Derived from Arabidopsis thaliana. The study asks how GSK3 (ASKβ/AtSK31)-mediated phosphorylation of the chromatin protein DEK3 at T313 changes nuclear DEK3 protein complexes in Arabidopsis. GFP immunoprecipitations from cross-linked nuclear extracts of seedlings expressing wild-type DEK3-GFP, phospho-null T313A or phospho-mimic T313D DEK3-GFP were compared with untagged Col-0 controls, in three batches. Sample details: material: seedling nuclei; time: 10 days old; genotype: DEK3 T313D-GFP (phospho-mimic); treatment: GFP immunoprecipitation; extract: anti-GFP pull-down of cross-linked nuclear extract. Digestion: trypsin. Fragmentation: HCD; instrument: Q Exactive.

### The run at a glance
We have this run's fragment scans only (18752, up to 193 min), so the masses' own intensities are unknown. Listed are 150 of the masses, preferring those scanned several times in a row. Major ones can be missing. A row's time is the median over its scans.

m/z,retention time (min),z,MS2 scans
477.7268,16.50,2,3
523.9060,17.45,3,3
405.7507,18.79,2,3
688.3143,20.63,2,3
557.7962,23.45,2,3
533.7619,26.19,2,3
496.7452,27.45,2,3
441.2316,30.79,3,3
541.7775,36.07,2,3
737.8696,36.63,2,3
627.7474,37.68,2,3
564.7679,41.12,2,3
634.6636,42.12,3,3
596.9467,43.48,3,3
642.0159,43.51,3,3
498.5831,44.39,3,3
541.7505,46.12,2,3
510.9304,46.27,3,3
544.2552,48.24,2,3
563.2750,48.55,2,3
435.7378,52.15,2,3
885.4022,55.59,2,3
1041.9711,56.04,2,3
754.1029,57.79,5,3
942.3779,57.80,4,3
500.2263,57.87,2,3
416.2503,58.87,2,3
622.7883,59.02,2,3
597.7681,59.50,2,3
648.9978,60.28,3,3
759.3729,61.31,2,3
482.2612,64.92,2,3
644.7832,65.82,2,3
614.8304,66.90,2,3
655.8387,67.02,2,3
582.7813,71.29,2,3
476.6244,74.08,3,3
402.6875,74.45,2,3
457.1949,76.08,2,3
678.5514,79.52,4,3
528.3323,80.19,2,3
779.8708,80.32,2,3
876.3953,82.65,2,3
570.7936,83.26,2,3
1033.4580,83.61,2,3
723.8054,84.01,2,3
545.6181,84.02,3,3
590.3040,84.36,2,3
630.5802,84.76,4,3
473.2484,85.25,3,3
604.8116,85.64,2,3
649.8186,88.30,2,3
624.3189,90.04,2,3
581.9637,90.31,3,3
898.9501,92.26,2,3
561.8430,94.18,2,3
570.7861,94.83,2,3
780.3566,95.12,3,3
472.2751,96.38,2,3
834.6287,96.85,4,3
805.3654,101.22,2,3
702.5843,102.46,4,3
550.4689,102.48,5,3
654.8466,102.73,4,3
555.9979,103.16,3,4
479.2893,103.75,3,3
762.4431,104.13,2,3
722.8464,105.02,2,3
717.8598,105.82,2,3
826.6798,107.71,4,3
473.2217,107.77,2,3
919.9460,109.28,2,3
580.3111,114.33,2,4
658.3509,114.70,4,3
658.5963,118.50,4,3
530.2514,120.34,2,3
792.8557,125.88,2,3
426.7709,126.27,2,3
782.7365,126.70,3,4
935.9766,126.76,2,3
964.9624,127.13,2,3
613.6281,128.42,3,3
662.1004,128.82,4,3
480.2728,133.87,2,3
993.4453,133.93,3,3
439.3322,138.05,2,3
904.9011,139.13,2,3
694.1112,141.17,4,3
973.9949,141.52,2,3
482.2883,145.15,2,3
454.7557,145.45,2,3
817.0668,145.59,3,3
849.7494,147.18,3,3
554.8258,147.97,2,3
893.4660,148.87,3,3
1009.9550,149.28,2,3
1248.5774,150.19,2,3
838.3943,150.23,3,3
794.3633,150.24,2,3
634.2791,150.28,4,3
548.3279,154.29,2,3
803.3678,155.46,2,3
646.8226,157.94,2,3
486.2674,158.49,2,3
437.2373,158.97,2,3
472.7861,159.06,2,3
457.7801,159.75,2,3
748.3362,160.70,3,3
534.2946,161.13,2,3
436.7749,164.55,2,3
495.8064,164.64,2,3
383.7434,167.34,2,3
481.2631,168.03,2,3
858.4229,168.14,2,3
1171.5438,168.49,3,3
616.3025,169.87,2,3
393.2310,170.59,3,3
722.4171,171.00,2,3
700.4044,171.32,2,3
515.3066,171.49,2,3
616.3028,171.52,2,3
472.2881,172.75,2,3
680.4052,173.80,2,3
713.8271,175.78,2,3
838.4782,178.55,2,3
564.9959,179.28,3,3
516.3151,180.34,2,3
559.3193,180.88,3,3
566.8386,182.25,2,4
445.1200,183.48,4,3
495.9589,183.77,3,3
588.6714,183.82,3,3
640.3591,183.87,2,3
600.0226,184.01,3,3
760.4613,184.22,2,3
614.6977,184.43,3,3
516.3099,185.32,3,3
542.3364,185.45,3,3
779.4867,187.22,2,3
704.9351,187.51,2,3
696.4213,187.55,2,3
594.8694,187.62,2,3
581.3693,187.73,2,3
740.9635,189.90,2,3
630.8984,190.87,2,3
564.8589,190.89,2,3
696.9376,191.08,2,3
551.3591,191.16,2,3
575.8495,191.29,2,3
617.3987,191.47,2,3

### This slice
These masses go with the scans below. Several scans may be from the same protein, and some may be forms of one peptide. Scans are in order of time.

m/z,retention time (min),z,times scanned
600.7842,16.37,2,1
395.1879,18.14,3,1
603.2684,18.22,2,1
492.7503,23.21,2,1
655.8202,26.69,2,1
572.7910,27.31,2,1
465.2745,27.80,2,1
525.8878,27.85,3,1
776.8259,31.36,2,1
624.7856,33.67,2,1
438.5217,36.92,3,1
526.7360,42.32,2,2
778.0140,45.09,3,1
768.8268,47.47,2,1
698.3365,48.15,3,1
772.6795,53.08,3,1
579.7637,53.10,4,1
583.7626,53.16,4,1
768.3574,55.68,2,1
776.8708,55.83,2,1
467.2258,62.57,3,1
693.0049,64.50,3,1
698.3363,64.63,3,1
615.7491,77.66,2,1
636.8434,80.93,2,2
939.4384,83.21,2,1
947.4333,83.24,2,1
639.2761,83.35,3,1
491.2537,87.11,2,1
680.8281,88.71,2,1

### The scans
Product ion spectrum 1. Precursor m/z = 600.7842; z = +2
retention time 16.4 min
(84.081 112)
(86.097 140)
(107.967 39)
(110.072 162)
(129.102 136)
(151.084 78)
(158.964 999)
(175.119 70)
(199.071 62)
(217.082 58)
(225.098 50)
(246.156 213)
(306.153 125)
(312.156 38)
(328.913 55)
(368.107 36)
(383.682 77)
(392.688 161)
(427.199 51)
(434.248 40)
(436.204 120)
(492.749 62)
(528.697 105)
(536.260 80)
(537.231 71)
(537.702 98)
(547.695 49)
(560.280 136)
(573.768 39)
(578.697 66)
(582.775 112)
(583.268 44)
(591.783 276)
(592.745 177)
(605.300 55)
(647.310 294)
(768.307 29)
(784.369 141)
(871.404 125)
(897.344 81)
Top candidate: ESLSHSGQEAR 0.99
Source protein: hypothetical protein (AT9943_LOCUS9247, A0A7G2EGW6)
Explained peaks:
175.12	y1
246.16	y2
560.28	y5
647.31	y6
784.37	y7
392.69	y7^2+
871.40	y8
436.20	y8^2+
492.75	y9^2+
536.26	y10^2+
217.08	b2
383.68	y7-18^2+
427.20	y8-18^2+
199.07	b2-18
312.16	b3-18
591.78	parent-18^2+
225.10	int SH
86.10	L/I immonium
110.07	H immonium

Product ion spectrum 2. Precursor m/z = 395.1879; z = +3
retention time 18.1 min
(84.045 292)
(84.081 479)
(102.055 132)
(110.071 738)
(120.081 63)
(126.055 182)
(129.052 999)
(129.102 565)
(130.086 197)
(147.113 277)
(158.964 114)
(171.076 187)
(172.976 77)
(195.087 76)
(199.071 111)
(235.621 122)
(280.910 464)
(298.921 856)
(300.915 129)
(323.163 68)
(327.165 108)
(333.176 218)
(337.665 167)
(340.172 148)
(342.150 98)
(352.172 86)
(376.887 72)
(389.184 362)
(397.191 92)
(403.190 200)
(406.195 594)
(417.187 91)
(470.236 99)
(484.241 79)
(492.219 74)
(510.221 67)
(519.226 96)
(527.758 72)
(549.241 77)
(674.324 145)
Top candidate: ESGVHGFHGEK 0.99
Source protein: hypothetical protein (AT9943_LOCUS9247, A0A7G2EGW6)
Explained peaks:
147.11	y1
333.18	y3
470.24	y4
235.62	y4^2+
674.32	y6
337.67	y6^2+
406.20	y7^2+
484.24	y9^2+
323.16	y9^3+
527.76	y10^2+
352.17	y10^3+
519.23	b10^2+
129.10	y1-18
130.09	y1-17
397.19	y7-18^2+
199.07	b2-18
492.22	b5-18
549.24	b6-18
417.19	b8-18^2+
102.06	a1
389.18	parent-18^3+
195.09	int HG
84.05	E-18 immonium
84.08	K-17 immonium
110.07	H immonium
120.08	F immonium

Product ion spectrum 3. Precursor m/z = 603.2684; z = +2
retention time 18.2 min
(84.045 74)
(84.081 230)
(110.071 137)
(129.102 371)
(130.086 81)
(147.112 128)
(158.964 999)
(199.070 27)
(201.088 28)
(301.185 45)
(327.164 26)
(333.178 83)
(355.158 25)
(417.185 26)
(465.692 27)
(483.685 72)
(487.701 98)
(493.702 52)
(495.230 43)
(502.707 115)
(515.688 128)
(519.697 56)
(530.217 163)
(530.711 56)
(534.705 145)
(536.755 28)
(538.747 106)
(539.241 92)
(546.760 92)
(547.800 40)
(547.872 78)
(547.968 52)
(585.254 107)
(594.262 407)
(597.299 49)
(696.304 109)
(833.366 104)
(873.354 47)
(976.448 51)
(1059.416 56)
Top candidate: no reliable match

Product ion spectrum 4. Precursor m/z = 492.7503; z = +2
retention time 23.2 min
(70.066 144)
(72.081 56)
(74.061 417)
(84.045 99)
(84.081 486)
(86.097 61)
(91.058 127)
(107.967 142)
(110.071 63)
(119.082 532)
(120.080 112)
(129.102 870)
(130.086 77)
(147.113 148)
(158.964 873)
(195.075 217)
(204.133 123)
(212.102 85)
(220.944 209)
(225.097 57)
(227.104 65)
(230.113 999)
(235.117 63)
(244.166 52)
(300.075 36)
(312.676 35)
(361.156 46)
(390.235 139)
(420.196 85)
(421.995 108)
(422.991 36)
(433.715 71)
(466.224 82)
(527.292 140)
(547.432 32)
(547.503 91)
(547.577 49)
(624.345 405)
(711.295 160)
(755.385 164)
Top candidate: TQMPHSVGK 0.99
Source protein: hypothetical protein (AT9943_LOCUS9247, A0A7G2EGW6)
Explained peaks:
147.11	y1
204.13	y2
390.24	y4
527.29	y5
624.35	y6
312.68	y6^2+
755.39	y7
230.11	b2
361.16	b3
129.10	y1-18
130.09	y1-17
433.72	y8-17^2+
212.10	b2-18
74.06	a1
225.10	int HS
235.12	int PH
70.07	P immonium
72.08	V immonium
84.05	Q-17 immonium
84.08	K-17 immonium
110.07	H immonium

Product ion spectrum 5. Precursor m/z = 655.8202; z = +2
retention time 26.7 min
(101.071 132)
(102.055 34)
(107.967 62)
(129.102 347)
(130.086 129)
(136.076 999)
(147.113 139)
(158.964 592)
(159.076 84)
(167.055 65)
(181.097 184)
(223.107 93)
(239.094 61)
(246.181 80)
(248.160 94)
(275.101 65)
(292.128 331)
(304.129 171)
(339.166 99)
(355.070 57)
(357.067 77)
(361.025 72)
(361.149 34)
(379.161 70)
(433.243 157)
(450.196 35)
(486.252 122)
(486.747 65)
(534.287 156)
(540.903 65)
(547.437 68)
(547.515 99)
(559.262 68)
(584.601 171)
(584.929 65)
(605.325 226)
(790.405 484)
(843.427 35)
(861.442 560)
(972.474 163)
Top candidate: ASYQAGQATGQTK 0.99
Source protein: hypothetical protein (AT9943_LOCUS9901, A0A7G2EF84)
Explained peaks:
147.11	y1
248.16	y2
433.24	y4
534.29	y5
605.33	y6
790.41	y8
861.44	y9
159.08	b2
450.20	b4
129.10	y1-18
130.09	y1-17
843.43	y9-18
972.47	y10-17
486.25	y10-18^2+
304.13	b3-18
292.13	int YQ
361.15	int SYQ-18
379.16	int SYQ
101.07	Q immonium
136.08	Y immonium

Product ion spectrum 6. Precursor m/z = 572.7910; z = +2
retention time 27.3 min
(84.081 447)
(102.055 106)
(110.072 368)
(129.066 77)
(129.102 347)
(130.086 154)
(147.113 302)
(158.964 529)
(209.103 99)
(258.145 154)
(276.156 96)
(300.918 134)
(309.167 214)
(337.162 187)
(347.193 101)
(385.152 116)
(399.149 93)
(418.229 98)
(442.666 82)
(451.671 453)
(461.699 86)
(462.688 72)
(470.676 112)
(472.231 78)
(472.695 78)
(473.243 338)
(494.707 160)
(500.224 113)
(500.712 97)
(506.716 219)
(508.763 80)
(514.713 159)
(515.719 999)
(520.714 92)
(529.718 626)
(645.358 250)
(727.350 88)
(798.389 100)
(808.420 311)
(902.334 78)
Top candidate: GAAHYAGVAAEK 0.99
Source protein: hypothetical protein (AT9943_LOCUS9247, A0A7G2EGW6)
Explained peaks:
147.11	y1
276.16	y2
347.19	y3
418.23	y4
645.36	y7
808.42	y8
473.24	y9^2+
508.76	y10^2+
129.07	b2
337.16	b4
500.22	b5
727.35	b8
798.39	b9
129.10	y1-18
130.09	y1-17
258.15	y2-18
309.17	a4
472.23	a5
84.08	K-17 immonium
102.06	E immonium
110.07	H immonium

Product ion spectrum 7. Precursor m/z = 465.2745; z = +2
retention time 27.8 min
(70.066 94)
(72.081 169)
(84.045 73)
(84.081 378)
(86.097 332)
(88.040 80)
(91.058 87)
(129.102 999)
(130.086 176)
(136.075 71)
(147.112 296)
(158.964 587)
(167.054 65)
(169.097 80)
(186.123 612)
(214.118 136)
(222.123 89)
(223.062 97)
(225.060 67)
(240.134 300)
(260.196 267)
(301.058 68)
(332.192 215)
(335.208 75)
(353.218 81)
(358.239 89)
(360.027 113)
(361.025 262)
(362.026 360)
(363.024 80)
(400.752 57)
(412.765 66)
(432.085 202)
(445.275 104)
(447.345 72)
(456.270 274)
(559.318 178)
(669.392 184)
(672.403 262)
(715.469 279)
Top candidate: EKLNIGGAK 0.90
Explained peaks:
147.11	y1
332.19	y4
445.28	y5
559.32	y6
672.40	y7
400.75	y8^2+
129.10	y1-18
130.09	y1-17
240.13	b2-18
353.22	b3-18
456.27	parent-18^2+
84.05	E-18 immonium
84.08	K-17 immonium
86.10	L/I immonium

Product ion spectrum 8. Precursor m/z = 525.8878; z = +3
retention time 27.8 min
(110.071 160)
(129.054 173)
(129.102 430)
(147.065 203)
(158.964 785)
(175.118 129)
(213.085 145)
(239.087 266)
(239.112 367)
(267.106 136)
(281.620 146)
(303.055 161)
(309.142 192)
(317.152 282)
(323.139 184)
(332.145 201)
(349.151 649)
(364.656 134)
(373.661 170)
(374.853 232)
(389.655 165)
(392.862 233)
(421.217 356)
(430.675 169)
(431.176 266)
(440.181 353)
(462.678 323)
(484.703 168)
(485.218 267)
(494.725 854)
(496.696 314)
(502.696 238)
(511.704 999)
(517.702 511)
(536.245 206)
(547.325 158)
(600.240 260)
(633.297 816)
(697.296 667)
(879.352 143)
Top candidate: THEHGTTDPDYM(ox)R 0.99
Source protein: hypothetical protein (AT9943_LOCUS9247, A0A7G2EGW6)
Explained peaks:
175.12	y1
485.22	y3
600.24	y4
697.30	y5
349.15	y5^2+
239.11	b2
281.62	b5^2+
332.15	b6^2+
879.35	b8
440.18	b8^2+
421.22	y3-64
536.25	y4-64
633.30	y5-64
317.15	y5-64^2+
323.14	b6-18^2+
373.66	b7-18^2+
431.18	b8-18^2+
110.07	H immonium

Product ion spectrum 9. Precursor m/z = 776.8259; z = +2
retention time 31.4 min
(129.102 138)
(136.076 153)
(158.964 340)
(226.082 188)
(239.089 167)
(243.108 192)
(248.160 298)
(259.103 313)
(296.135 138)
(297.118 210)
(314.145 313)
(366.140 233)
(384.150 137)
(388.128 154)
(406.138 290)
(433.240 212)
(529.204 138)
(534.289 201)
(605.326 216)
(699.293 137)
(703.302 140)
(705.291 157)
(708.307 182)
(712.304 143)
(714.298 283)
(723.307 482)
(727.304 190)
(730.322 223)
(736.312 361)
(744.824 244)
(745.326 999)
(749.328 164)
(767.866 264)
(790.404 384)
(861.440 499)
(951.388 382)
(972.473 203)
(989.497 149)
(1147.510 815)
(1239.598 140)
Top candidate: GSNM(ox)PVSDEGEGETK 0.90
Source protein: hypothetical protein (AT9943_LOCUS9247, A0A7G2EGW6)
Explained peaks:
248.16	y2
749.33	y7
951.39	y9
1147.51	y11
259.10	b3
406.14	b4
129.10	y1-18
388.13	b4-18
744.82	parent-64^2+
Likely co-fragmented peptide: QNASYQAGQATGQTK, 2+, precursor 776.87. Ions: b2 243.11, b3 314.15, y4 433.24, y5 534.29, y6 605.33, y8 790.40, y9 861.44, y10 989.50, y12 1239.60

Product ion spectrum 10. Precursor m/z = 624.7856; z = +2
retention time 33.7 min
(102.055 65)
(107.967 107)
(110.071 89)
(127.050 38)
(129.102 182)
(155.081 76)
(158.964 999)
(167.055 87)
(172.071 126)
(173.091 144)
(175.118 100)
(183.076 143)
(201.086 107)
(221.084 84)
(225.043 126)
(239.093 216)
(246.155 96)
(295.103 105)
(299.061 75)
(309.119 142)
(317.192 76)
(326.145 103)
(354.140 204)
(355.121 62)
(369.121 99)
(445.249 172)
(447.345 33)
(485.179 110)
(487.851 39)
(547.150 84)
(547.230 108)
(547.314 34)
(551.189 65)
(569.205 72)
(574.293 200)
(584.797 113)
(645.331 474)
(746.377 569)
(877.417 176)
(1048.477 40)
Top candidate: EAGNMTAEQAAR 0.99
Source protein: hypothetical protein (AT9943_LOCUS9247, A0A7G2EGW6)
Explained peaks:
175.12	y1
246.16	y2
317.19	y3
445.25	y4
574.29	y5
645.33	y6
746.38	y7
877.42	y8
1048.48	y10
201.09	b2
183.08	b2-18
354.14	b4-18
355.12	b4-17
485.18	b5-18
102.06	a1
173.09	a2
172.07	int GN

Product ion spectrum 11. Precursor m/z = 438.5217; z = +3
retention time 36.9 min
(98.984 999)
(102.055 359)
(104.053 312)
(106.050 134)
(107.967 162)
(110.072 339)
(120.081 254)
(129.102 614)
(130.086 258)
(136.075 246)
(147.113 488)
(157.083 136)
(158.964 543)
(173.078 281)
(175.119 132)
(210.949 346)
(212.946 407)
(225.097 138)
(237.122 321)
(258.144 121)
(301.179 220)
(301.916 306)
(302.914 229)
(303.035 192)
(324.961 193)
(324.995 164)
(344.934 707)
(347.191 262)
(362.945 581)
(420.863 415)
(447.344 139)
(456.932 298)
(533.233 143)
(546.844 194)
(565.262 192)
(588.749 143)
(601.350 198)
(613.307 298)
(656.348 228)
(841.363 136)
Top candidate: M(ox)TSHFESMAEK 0.99
Source protein: hypothetical protein (AT9943_LOCUS9247, A0A7G2EGW6)
Explained peaks:
147.11	y1
347.19	y3
565.26	y5
841.36	y7
533.23	y9^2+
129.10	y1-18
130.09	y1-17
258.14	y2-18
102.06	E immonium
104.05	M immonium
110.07	H immonium
120.08	F immonium

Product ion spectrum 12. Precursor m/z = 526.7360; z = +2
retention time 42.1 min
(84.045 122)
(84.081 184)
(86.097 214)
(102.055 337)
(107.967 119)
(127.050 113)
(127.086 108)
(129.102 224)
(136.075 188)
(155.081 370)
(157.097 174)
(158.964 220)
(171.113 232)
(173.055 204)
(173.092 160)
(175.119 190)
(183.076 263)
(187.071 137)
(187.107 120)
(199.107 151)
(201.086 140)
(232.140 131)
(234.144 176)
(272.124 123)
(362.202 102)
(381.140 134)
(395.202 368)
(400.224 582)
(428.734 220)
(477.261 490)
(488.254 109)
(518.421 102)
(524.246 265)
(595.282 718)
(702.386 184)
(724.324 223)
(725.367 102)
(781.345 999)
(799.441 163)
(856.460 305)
Top candidate: GDVGEAEYGR 0.99
Source protein: hypothetical protein (AT9943_LOCUS9247, A0A7G2EGW6)
Explained peaks:
175.12	y1
232.14	y2
395.20	y3
524.25	y4
595.28	y5
724.32	y6
781.35	y7
173.06	b2
272.12	b3
84.05	E-18 immonium
102.06	E immonium
136.08	Y immonium

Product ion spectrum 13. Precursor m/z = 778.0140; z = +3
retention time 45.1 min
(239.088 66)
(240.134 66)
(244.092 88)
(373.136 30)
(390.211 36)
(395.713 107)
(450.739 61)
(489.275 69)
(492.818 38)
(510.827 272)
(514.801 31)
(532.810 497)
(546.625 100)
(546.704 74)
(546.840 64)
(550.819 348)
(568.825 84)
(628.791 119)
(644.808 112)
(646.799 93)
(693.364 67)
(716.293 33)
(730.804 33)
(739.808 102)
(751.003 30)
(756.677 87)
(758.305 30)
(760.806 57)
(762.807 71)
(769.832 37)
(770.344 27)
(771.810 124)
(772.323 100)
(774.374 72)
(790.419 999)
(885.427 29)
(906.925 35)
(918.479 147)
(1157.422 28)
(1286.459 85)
Top candidate: DQEM(ox)HQGGEEEKQPGFVSGAR 0.99
Source protein: hypothetical protein (AT9943_LOCUS9247, A0A7G2EGW6)
Explained peaks:
390.21	y4
489.28	y5
693.36	y7
790.42	y8
395.71	y8^2+
918.48	y9
774.37	y15^2+
906.93	y17^2+
244.09	b2
373.14	b3
1157.42	b10
1286.46	b11
771.81	b13^2+
450.74	y9-18^2+
762.81	b13-18^2+
756.68	parent-64^3+

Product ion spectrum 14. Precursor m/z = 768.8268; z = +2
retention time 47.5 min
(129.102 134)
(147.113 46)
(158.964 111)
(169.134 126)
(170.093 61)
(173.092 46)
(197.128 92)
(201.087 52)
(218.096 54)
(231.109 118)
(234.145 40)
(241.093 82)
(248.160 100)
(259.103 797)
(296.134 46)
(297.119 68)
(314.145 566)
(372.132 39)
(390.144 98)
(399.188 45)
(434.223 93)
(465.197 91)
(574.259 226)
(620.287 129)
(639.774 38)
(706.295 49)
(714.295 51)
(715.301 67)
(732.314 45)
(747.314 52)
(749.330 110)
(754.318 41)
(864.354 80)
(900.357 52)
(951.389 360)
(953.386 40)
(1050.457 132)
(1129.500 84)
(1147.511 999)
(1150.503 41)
Against scan 9, this peptide measures about 16.00 Da lighter. Shared peaks include that scan's b3, y2, y7, y9 and y11. Moved by the same mass: scan 9's b4 to 390.14.
Top candidate: GSNMPVSDEGEGETK 0.99
Source protein: hypothetical protein (AT9943_LOCUS9247, A0A7G2EGW6)
Explained peaks:
147.11	y1
248.16	y2
434.22	y4
620.29	y6
749.33	y7
864.35	y8
951.39	y9
1050.46	y10
1147.51	y11
574.26	y11^2+
639.77	y12^2+
259.10	b3
390.14	b4
129.10	y1-18
1129.50	y11-18
241.09	b3-18
372.13	b4-18
231.11	a3
169.13	int PV-28
197.13	int PV
399.19	int PVSD

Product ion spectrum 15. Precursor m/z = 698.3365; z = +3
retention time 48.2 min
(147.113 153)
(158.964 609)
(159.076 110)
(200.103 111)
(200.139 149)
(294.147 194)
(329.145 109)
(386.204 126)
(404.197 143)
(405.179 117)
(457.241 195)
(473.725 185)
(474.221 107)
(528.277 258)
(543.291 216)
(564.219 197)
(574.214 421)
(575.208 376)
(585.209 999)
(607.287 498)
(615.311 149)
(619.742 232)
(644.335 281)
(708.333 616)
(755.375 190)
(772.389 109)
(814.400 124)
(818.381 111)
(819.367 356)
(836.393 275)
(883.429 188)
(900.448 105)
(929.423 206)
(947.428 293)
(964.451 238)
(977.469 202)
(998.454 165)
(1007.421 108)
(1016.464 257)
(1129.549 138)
Top candidate: AKDAAASAQDSLQQTGQQM(ox)K 0.99
Source protein: hypothetical protein (AT9943_LOCUS9901, A0A7G2EF84)
Explained peaks:
147.11	y1
294.15	y2
607.29	y5
708.33	y6
836.39	y7
964.45	y8
947.43	y18^2+
200.14	b2
386.20	b4
457.24	b5
528.28	b6
615.31	b7
814.40	b9
929.42	b10
1016.46	b11
1129.55	b12
404.20	y3-18
405.18	y3-17
543.29	y5-64
644.34	y6-64
772.39	y7-64
818.38	y7-18
819.37	y7-17
900.45	y8-64
473.73	y8-18^2+
474.22	y8-17^2+
998.45	b11-18
159.08	int AS
200.10	int AQ
329.15	int DAAA

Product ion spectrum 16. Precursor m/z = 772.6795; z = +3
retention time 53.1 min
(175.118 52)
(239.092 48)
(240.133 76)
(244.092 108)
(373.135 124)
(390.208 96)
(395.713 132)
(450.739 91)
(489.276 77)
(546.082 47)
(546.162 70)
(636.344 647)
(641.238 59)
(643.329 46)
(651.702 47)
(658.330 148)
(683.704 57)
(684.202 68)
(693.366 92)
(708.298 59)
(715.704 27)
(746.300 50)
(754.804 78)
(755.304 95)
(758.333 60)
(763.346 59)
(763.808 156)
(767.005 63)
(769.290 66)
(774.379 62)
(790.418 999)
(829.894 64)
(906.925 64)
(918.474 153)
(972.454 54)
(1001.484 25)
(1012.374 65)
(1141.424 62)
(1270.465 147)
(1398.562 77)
Relative to scan 13, this peptide measures about 16.00 Da lighter. Recurring here: scan 13's y4, y5, y7, y8, y8^2+, y9, y15^2+ and y17^2+. Moved by the same mass, divided by the ion's charge: that scan's b10 to 1141.42, b11 to 1270.47, b13^2+ to 763.81.
Top candidate: DQEMHQGGEEEKQPGFVSGAR 0.99
Source protein: hypothetical protein (AT9943_LOCUS9247, A0A7G2EGW6)
Explained peaks:
175.12	y1
390.21	y4
489.28	y5
636.34	y6
693.37	y7
790.42	y8
395.71	y8^2+
918.47	y9
774.38	y15^2+
906.93	y17^2+
972.45	y18^2+
244.09	b2
373.14	b3
641.24	b5
769.29	b6
1012.37	b9
1141.42	b10
1270.47	b11
1398.56	b12
763.81	b13^2+
450.74	y9-18^2+
829.89	y16-17^2+
754.80	b13-18^2+
755.30	b13-17^2+
767.01	parent-17^3+

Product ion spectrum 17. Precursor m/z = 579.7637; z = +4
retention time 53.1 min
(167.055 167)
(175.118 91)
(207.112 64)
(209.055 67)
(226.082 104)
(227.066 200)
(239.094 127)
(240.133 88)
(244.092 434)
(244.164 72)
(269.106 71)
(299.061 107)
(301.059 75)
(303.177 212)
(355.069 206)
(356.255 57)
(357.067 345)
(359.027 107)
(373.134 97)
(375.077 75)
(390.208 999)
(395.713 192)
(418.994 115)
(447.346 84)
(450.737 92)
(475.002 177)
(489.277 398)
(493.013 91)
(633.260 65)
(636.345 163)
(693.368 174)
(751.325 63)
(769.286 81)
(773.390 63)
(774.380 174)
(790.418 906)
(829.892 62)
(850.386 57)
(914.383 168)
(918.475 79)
The same neutral mass as scan 16, at another charge and at about the same time. The peaks in common include scan 16's y4, y5, y6, y7, y8, y8^2+, y9 and y15^2+.
Top candidate: DQEMHQGGEEEKQPGFVSGAR 0.99
Source protein: hypothetical protein (AT9943_LOCUS9247, A0A7G2EGW6)
Explained peaks:
175.12	y1
303.18	y3
390.21	y4
489.28	y5
636.35	y6
693.37	y7
790.42	y8
395.71	y8^2+
918.48	y9
774.38	y15^2+
244.09	b2
373.13	b3
769.29	b6
914.38	b16^2+
773.39	y8-17
450.74	y9-18^2+
829.89	y16-17^2+
226.08	b2-18
227.07	b2-17
269.11	int MH

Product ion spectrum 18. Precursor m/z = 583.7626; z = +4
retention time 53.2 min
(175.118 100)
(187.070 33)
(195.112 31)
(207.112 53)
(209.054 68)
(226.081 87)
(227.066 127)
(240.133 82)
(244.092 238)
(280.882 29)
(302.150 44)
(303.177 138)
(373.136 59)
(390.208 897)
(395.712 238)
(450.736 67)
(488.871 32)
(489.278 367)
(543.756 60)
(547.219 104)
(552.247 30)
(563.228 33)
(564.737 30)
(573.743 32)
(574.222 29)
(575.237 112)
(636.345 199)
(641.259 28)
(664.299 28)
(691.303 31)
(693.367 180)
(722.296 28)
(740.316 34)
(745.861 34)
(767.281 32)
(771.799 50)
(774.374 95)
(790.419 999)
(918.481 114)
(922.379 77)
Same neutral mass as scan 13, in a different charge state, but 8 min later. Recurring here: that scan's b3, y4, y5, y7, y8, y8^2+, y9 and y15^2+.
Top candidate: DQEM(ox)HQGGEEEKQPGFVSGAR 0.98
Source protein: hypothetical protein (AT9943_LOCUS9247, A0A7G2EGW6)
Explained peaks:
175.12	y1
303.18	y3
390.21	y4
489.28	y5
636.35	y6
693.37	y7
790.42	y8
395.71	y8^2+
918.48	y9
745.86	y14^2+
774.37	y15^2+
244.09	b2
373.14	b3
922.38	b16^2+
450.74	y9-18^2+
226.08	b2-18
227.07	b2-17
767.28	b6-18
187.07	int GE
302.15	int PGF

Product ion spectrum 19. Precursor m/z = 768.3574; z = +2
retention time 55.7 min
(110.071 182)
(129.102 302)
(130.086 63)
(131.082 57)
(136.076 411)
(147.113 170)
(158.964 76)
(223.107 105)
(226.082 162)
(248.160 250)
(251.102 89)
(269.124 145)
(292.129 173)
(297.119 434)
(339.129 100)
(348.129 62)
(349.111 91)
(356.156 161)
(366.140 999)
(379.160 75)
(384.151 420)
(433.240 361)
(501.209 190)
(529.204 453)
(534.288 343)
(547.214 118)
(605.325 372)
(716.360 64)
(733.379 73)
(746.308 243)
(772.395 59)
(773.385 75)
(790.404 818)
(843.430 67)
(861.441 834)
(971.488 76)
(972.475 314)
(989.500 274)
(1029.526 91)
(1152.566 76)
Against scan 5, the neutral mass is about 225.07 Da heavier. Recurring here: that scan's y1, y2, y4, y5, y6, y8 and y9. Moved by the same mass: scan 5's b2 to 384.15 (b4 here).
Top candidate: (pyro)-QNASYQAGQATGQTK 0.99
Source protein: hypothetical protein (AT9943_LOCUS9901, A0A7G2EF84)
Explained peaks:
147.11	y1
248.16	y2
433.24	y4
534.29	y5
605.33	y6
733.38	y7
790.40	y8
861.44	y9
989.50	y10
1152.57	y11
226.08	b2
297.12	b3
384.15	b4
547.21	b5
746.31	b7
129.10	y1-18
130.09	y1-17
716.36	y7-17
772.40	y8-18
773.39	y8-17
843.43	y9-18
971.49	y10-18
972.48	y10-17
366.14	b4-18
529.20	b5-18
269.12	a3
356.16	a4
223.11	int SY-28
251.10	int SY
292.13	int YQ
379.16	int SYQ
136.08	Y immonium

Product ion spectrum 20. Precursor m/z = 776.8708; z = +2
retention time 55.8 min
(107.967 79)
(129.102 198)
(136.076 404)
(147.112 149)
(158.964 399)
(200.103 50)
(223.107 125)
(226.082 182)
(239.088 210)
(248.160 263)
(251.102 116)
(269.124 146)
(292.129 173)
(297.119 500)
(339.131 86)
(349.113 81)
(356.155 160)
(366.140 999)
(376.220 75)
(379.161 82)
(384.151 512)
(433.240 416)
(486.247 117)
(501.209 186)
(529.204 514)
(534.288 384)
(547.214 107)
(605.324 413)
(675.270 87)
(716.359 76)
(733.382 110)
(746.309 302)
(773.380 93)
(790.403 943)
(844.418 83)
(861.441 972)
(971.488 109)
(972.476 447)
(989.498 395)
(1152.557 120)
Relative to scan 19, this peptide measures about 17.03 Da heavier. The peaks in common include scan 19's y4, y5, y6, y7, y8, y9, y10 and y11.
Top candidate: QNASYQAGQATGQTK 0.99
Source protein: hypothetical protein (AT9943_LOCUS9901, A0A7G2EF84)
Explained peaks:
147.11	y1
248.16	y2
376.22	y3
433.24	y4
534.29	y5
605.32	y6
733.38	y7
790.40	y8
861.44	y9
989.50	y10
1152.56	y11
129.10	y1-18
716.36	y7-17
773.38	y8-17
844.42	y9-17
971.49	y10-18
972.48	y10-17
486.25	y10-18^2+
226.08	b2-17
297.12	b3-17
384.15	b4-17
547.21	b5-17
675.27	b6-17
746.31	b7-17
200.10	int QA
223.11	int SY-28
251.10	int SY
292.13	int YQ
379.16	int SYQ
136.08	Y immonium

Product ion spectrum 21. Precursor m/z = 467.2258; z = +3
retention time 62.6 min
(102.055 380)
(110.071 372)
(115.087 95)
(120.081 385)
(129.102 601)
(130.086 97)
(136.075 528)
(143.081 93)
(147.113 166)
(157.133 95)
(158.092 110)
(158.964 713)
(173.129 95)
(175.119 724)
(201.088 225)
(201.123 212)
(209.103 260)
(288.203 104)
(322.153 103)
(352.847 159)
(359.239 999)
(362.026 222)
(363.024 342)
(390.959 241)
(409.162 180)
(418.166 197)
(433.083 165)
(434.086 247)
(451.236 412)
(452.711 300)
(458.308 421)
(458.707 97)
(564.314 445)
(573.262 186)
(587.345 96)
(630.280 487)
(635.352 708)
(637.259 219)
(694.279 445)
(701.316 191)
Top candidate: HAELLAAGGEEM(ox)R 0.99
Source protein: hypothetical protein (AT9943_LOCUS9247, A0A7G2EGW6)
Explained peaks:
175.12	y1
322.15	y2
637.26	y5
694.28	y6
209.10	b2
564.31	b5
635.35	b6
158.09	y1-17
573.26	y5-64
630.28	y6-64
701.32	y7-64
102.06	E immonium
110.07	H immonium

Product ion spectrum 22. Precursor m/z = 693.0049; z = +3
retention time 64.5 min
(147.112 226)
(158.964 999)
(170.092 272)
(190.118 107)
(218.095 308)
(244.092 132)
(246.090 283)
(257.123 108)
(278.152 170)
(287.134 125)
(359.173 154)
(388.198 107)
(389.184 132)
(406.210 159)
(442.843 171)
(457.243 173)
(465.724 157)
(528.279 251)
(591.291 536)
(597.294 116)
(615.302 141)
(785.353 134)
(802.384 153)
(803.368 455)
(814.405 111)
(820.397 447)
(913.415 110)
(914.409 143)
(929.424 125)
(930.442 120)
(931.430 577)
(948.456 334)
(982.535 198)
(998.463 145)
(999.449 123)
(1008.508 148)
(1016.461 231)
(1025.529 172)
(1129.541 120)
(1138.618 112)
Against scan 15, this peptide measures about 15.99 Da lighter. Recurring here: that scan's b5, b6, b7, b9, b10, b11, b12 and y1. Shifted by that mass: that scan's y2 to 278.15, y5 to 591.29, y7 to 820.40, y8 to 948.46.
Top candidate: AKDAAASAQDSLQQTGQQMK 0.99
Source protein: hypothetical protein (AT9943_LOCUS9901, A0A7G2EF84)
Explained peaks:
147.11	y1
278.15	y2
406.21	y3
591.29	y5
820.40	y7
948.46	y8
457.24	b5
528.28	b6
615.30	b7
814.41	b9
929.42	b10
1016.46	b11
1129.54	b12
388.20	y3-18
389.18	y3-17
802.38	y7-18
803.37	y7-17
930.44	y8-18
931.43	y8-17
465.72	y8-18^2+
597.29	b7-18
998.46	b11-18
244.09	int QD
257.12	int QQ
287.13	int SAQ

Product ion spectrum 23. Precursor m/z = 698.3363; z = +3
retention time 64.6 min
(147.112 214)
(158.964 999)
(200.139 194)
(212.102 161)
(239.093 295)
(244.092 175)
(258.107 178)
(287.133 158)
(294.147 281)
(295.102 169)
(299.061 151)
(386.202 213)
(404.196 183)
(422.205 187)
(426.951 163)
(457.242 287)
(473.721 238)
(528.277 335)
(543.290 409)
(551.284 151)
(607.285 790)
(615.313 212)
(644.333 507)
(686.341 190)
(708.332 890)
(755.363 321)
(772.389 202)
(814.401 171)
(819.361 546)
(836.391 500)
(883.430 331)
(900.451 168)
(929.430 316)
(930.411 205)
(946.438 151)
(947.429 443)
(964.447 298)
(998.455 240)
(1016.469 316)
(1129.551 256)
Same precursor as scan 15, but 16 min later. The peaks in common include that scan's b12, y1, y2, y5, y6, y7, y8 and y18^2+.
Top candidate: AKDAAASAQDSLQQTGQQM(ox)K 0.99
Source protein: hypothetical protein (AT9943_LOCUS9901, A0A7G2EF84)
Explained peaks:
147.11	y1
294.15	y2
422.21	y3
607.29	y5
708.33	y6
836.39	y7
964.45	y8
947.43	y18^2+
200.14	b2
386.20	b4
457.24	b5
528.28	b6
615.31	b7
686.34	b8
814.40	b9
929.43	b10
1016.47	b11
1129.55	b12
404.20	y3-18
543.29	y5-64
644.33	y6-64
772.39	y7-64
819.36	y7-17
900.45	y8-64
946.44	y8-18
473.72	y8-18^2+
998.46	b11-18
244.09	int QD
258.11	int DAA
287.13	int SAQ

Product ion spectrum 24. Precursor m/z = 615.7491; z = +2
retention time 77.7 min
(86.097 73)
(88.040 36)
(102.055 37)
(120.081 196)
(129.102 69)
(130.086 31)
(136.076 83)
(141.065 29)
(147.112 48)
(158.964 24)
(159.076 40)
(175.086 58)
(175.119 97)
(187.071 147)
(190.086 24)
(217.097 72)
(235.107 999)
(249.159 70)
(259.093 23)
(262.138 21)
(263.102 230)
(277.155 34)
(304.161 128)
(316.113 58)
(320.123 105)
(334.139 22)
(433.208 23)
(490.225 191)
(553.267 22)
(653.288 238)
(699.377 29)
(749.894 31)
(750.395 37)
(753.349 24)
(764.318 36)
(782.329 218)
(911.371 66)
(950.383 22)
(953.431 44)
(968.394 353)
Top candidate: DFGEEYGEER 0.99
Source protein: hypothetical protein (AT9943_LOCUS9247, A0A7G2EGW6)
Explained peaks:
175.12	y1
304.16	y2
433.21	y3
490.23	y4
653.29	y5
782.33	y6
911.37	y7
968.39	y8
263.10	b2
320.12	b3
764.32	y6-18
950.38	y8-18
88.04	a1
235.11	a2
159.08	int GE-28
187.07	int GE
259.09	int EE
316.11	int GEE
334.14	int FGE
102.06	E immonium
120.08	F immonium
136.08	Y immonium

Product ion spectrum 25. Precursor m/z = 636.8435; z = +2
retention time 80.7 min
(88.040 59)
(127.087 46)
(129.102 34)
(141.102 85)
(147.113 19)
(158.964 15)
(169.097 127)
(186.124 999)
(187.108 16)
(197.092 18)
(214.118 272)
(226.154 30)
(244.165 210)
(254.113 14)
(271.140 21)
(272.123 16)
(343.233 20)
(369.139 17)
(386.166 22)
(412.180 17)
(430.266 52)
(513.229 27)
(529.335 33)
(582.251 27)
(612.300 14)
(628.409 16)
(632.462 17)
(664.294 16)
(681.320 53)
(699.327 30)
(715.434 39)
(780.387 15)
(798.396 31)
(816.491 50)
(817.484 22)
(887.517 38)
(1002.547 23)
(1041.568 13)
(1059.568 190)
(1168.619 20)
Top candidate: NVGDATSVVSVPK 0.99
Source protein: Sister chromatid cohesion protein PDS5 homolog A (PDS5A, B6EUB3)
Explained peaks:
147.11	y1
244.17	y2
343.23	y3
430.27	y4
529.34	y5
715.43	y7
887.52	y9
1002.55	y10
1059.57	y11
214.12	b2
271.14	b3
386.17	b4
129.10	y1-18
226.15	y2-18
197.09	b2-17
254.11	b3-17
369.14	b4-17
186.12	a2
169.10	int SV-18
187.11	int SV
272.12	int VGD
88.04	D immonium

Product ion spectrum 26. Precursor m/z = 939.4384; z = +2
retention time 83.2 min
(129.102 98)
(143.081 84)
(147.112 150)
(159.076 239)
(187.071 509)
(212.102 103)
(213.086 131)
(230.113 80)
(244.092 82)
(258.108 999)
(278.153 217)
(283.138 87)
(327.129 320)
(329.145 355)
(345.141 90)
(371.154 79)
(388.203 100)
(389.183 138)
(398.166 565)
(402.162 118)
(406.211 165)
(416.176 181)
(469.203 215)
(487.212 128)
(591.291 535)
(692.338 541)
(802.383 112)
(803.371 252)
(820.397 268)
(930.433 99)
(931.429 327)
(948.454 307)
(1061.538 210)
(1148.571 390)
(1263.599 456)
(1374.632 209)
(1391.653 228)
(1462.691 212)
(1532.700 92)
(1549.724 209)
Against scan 22, the neutral mass is about 199.13 Da lighter. Recurring here: that scan's y1, y2, y3, y5, y7 and y8. Shifted by that mass: scan 22's b5 to 258.11 (b3 here), b6 to 329.15 (b4 here), b7 to 416.18 (b5 here).
Top candidate: DAAASAQDSLQQTGQQMK 0.99
Source protein: hypothetical protein (AT9943_LOCUS9901, A0A7G2EF84)
Explained peaks:
147.11	y1
278.15	y2
406.21	y3
591.29	y5
692.34	y6
820.40	y7
948.45	y8
1061.54	y9
1148.57	y10
1263.60	y11
1391.65	y12
1462.69	y13
1549.72	y14
187.07	b2
258.11	b3
329.15	b4
416.18	b5
487.21	b6
129.10	y1-18
388.20	y3-18
389.18	y3-17
802.38	y7-18
803.37	y7-17
931.43	y8-17
1374.63	y12-17
1532.70	y14-17
398.17	b5-18
469.20	b6-18
159.08	a2
230.11	a3
143.08	int AA
244.09	int QD
402.16	int SAQD

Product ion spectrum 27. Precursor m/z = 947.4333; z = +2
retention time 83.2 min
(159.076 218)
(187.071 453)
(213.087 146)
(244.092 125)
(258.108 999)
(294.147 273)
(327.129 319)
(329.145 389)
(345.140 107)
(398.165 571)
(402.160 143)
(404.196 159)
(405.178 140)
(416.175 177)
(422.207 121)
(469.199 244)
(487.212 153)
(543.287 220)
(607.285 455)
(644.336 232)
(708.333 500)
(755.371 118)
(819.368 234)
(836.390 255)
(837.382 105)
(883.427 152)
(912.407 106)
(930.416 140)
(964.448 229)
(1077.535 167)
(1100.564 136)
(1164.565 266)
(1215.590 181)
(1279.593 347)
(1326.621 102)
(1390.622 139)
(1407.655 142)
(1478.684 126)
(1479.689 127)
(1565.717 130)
Against scan 26, the neutral mass is about 15.99 Da heavier. The peaks in common include that scan's b2, b3, b4, b5 and b6. Shifted by that mass: that scan's y2 to 294.15, y3 to 422.21, y5 to 607.29, y6 to 708.33, y7 to 836.39.
Top candidate: DAAASAQDSLQQTGQQM(ox)K 0.99
Source protein: hypothetical protein (AT9943_LOCUS9901, A0A7G2EF84)
Explained peaks:
294.15	y2
422.21	y3
607.29	y5
708.33	y6
836.39	y7
964.45	y8
1077.54	y9
1164.57	y10
1279.59	y11
1407.66	y12
1478.68	y13
1565.72	y14
187.07	b2
258.11	b3
329.15	b4
416.18	b5
487.21	b6
930.42	b10
404.20	y3-18
405.18	y3-17
543.29	y5-64
644.34	y6-64
819.37	y7-17
1100.56	y10-64
1215.59	y11-64
1390.62	y12-17
398.17	b5-18
469.20	b6-18
912.41	b10-18
159.08	a2
244.09	int QD
402.16	int SAQD
1479.69	y13 isotope

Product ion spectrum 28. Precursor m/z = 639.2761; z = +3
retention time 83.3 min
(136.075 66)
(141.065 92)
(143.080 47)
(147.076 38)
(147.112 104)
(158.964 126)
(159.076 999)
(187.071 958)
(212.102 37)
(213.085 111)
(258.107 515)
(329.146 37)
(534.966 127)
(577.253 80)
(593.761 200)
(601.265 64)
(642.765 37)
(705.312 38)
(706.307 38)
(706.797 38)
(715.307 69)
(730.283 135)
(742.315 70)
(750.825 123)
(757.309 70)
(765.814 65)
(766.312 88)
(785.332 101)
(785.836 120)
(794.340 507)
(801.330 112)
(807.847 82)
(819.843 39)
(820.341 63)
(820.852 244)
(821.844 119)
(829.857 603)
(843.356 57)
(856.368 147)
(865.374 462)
Top candidate: no peptide assigned

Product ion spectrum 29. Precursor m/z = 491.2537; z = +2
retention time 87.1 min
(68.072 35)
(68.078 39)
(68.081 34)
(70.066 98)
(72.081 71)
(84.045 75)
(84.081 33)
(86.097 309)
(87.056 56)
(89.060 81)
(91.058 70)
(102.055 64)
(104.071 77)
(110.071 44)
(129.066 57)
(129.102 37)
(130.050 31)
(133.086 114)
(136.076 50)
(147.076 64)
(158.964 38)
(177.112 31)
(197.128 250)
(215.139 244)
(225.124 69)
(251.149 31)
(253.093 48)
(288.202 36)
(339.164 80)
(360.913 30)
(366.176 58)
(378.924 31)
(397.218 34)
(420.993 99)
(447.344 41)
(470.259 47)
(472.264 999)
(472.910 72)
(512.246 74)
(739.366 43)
Top candidate: EINLDHLQ 0.70
Source protein: Sister chromatid cohesion protein PDS5 homolog A (PDS5A, B6EUB3), if the peptide is right
Explained peaks:
147.08	y1
397.22	y3
512.25	y4
739.37	y6
470.26	b4
129.07	y1-18
130.05	y1-17
225.12	b2-18
339.16	b3-18
102.06	a1
215.14	a2
366.18	int LDH
84.05	E-18 immonium
86.10	L/I immonium
87.06	N immonium
110.07	H immonium

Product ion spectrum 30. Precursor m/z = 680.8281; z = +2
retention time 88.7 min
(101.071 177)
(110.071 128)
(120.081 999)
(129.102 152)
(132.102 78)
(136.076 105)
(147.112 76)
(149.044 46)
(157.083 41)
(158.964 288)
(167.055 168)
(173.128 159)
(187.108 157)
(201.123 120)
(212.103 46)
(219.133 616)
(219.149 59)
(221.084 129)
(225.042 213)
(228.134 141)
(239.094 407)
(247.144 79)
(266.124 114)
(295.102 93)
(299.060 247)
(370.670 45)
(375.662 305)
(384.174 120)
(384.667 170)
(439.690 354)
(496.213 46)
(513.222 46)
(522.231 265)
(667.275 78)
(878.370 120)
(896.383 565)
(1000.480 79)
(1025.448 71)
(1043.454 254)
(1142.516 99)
Top candidate: HQTEGGGTQFVSL 0.99
Source protein: hypothetical protein (AT9943_LOCUS9247, A0A7G2EGW6)
Explained peaks:
132.10	y1
219.13	y2
266.12	b2
496.21	b4
667.28	b7
384.67	b8^2+
896.38	b9
1043.45	b10
522.23	b10^2+
1142.52	b11
201.12	y2-18
375.66	b8-18^2+
878.37	b9-18
439.69	b9-18^2+
1025.45	b10-18
513.22	b10-18^2+
187.11	int VS
219.15	int FV-28
247.14	int FV
101.07	Q immonium
110.07	H immonium
120.08	F immonium

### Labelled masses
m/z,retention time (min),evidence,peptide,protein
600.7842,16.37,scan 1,ESLSHSGQEAR,hypothetical protein (A0A7G2EGW6)
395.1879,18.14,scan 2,ESGVHGFHGEK,hypothetical protein (A0A7G2EGW6)
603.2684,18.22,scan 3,unknown,-
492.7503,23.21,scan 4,TQMPHSVGK,hypothetical protein (A0A7G2EGW6)
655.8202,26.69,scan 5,ASYQAGQATGQTK,hypothetical protein (A0A7G2EF84)
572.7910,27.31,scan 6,GAAHYAGVAAEK,hypothetical protein (A0A7G2EGW6)
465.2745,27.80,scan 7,EKLNIGGAK,-
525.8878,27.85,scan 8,THEHGTTDPDYM(ox)R,hypothetical protein (A0A7G2EGW6)
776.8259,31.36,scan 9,GSNM(ox)PVSDEGEGETK,hypothetical protein (A0A7G2EGW6)
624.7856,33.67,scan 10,EAGNMTAEQAAR,hypothetical protein (A0A7G2EGW6)
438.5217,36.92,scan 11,M(ox)TSHFESMAEK,hypothetical protein (A0A7G2EGW6)
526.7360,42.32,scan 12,GDVGEAEYGR,hypothetical protein (A0A7G2EGW6)
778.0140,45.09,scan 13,DQEM(ox)HQGGEEEKQPGFVSGAR,hypothetical protein (A0A7G2EGW6)
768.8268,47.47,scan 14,GSNMPVSDEGEGETK,hypothetical protein (A0A7G2EGW6)
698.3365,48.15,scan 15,AKDAAASAQDSLQQTGQQM(ox)K,hypothetical protein (A0A7G2EF84)
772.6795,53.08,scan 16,DQEMHQGGEEEKQPGFVSGAR,hypothetical protein (A0A7G2EGW6)
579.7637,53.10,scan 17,DQEMHQGGEEEKQPGFVSGAR,hypothetical protein (A0A7G2EGW6)
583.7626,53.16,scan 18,DQEM(ox)HQGGEEEKQPGFVSGAR,hypothetical protein (A0A7G2EGW6)
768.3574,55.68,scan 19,(pyro)-QNASYQAGQATGQTK,hypothetical protein (A0A7G2EF84)
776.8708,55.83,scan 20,QNASYQAGQATGQTK,hypothetical protein (A0A7G2EF84)
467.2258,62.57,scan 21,HAELLAAGGEEM(ox)R,hypothetical protein (A0A7G2EGW6)
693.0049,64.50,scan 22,AKDAAASAQDSLQQTGQQMK,hypothetical protein (A0A7G2EF84)
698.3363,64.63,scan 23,AKDAAASAQDSLQQTGQQM(ox)K,hypothetical protein (A0A7G2EF84)
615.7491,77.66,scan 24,DFGEEYGEER,hypothetical protein (A0A7G2EGW6)
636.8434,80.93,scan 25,NVGDATSVVSVPK,PDS5A
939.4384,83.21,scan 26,DAAASAQDSLQQTGQQMK,hypothetical protein (A0A7G2EF84)
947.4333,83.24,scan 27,DAAASAQDSLQQTGQQM(ox)K,hypothetical protein (A0A7G2EF84)
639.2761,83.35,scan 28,unknown,-
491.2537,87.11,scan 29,EINLDHLQ (uncertain),"PDS5A, if the peptide is right"
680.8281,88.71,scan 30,HQTEGGGTQFVSL,hypothetical protein (A0A7G2EGW6)

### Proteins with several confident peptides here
- Scans 1, 2, 4, 6, 8, 9, 10, 11, 12, 13, 14, 16, 17, 18, 21, 24 and 30: 13 peptides of hypothetical protein (AT9943_LOCUS9247, A0A7G2EGW6). These scans cover residues 349-359, 368-380, 384-398, 402-410, 464-474, 508-518, 521-533, 592-603, 720-731, 806-826, 828-837, 857-866 and 939-951 of its 957 residues.
- Scans 5, 15, 19, 20, 22, 23, 26 and 27: 4 peptides of hypothetical protein (AT9943_LOCUS9901, A0A7G2EF84). These scans cover residues 5-19 and 48-67 of its 87 residues.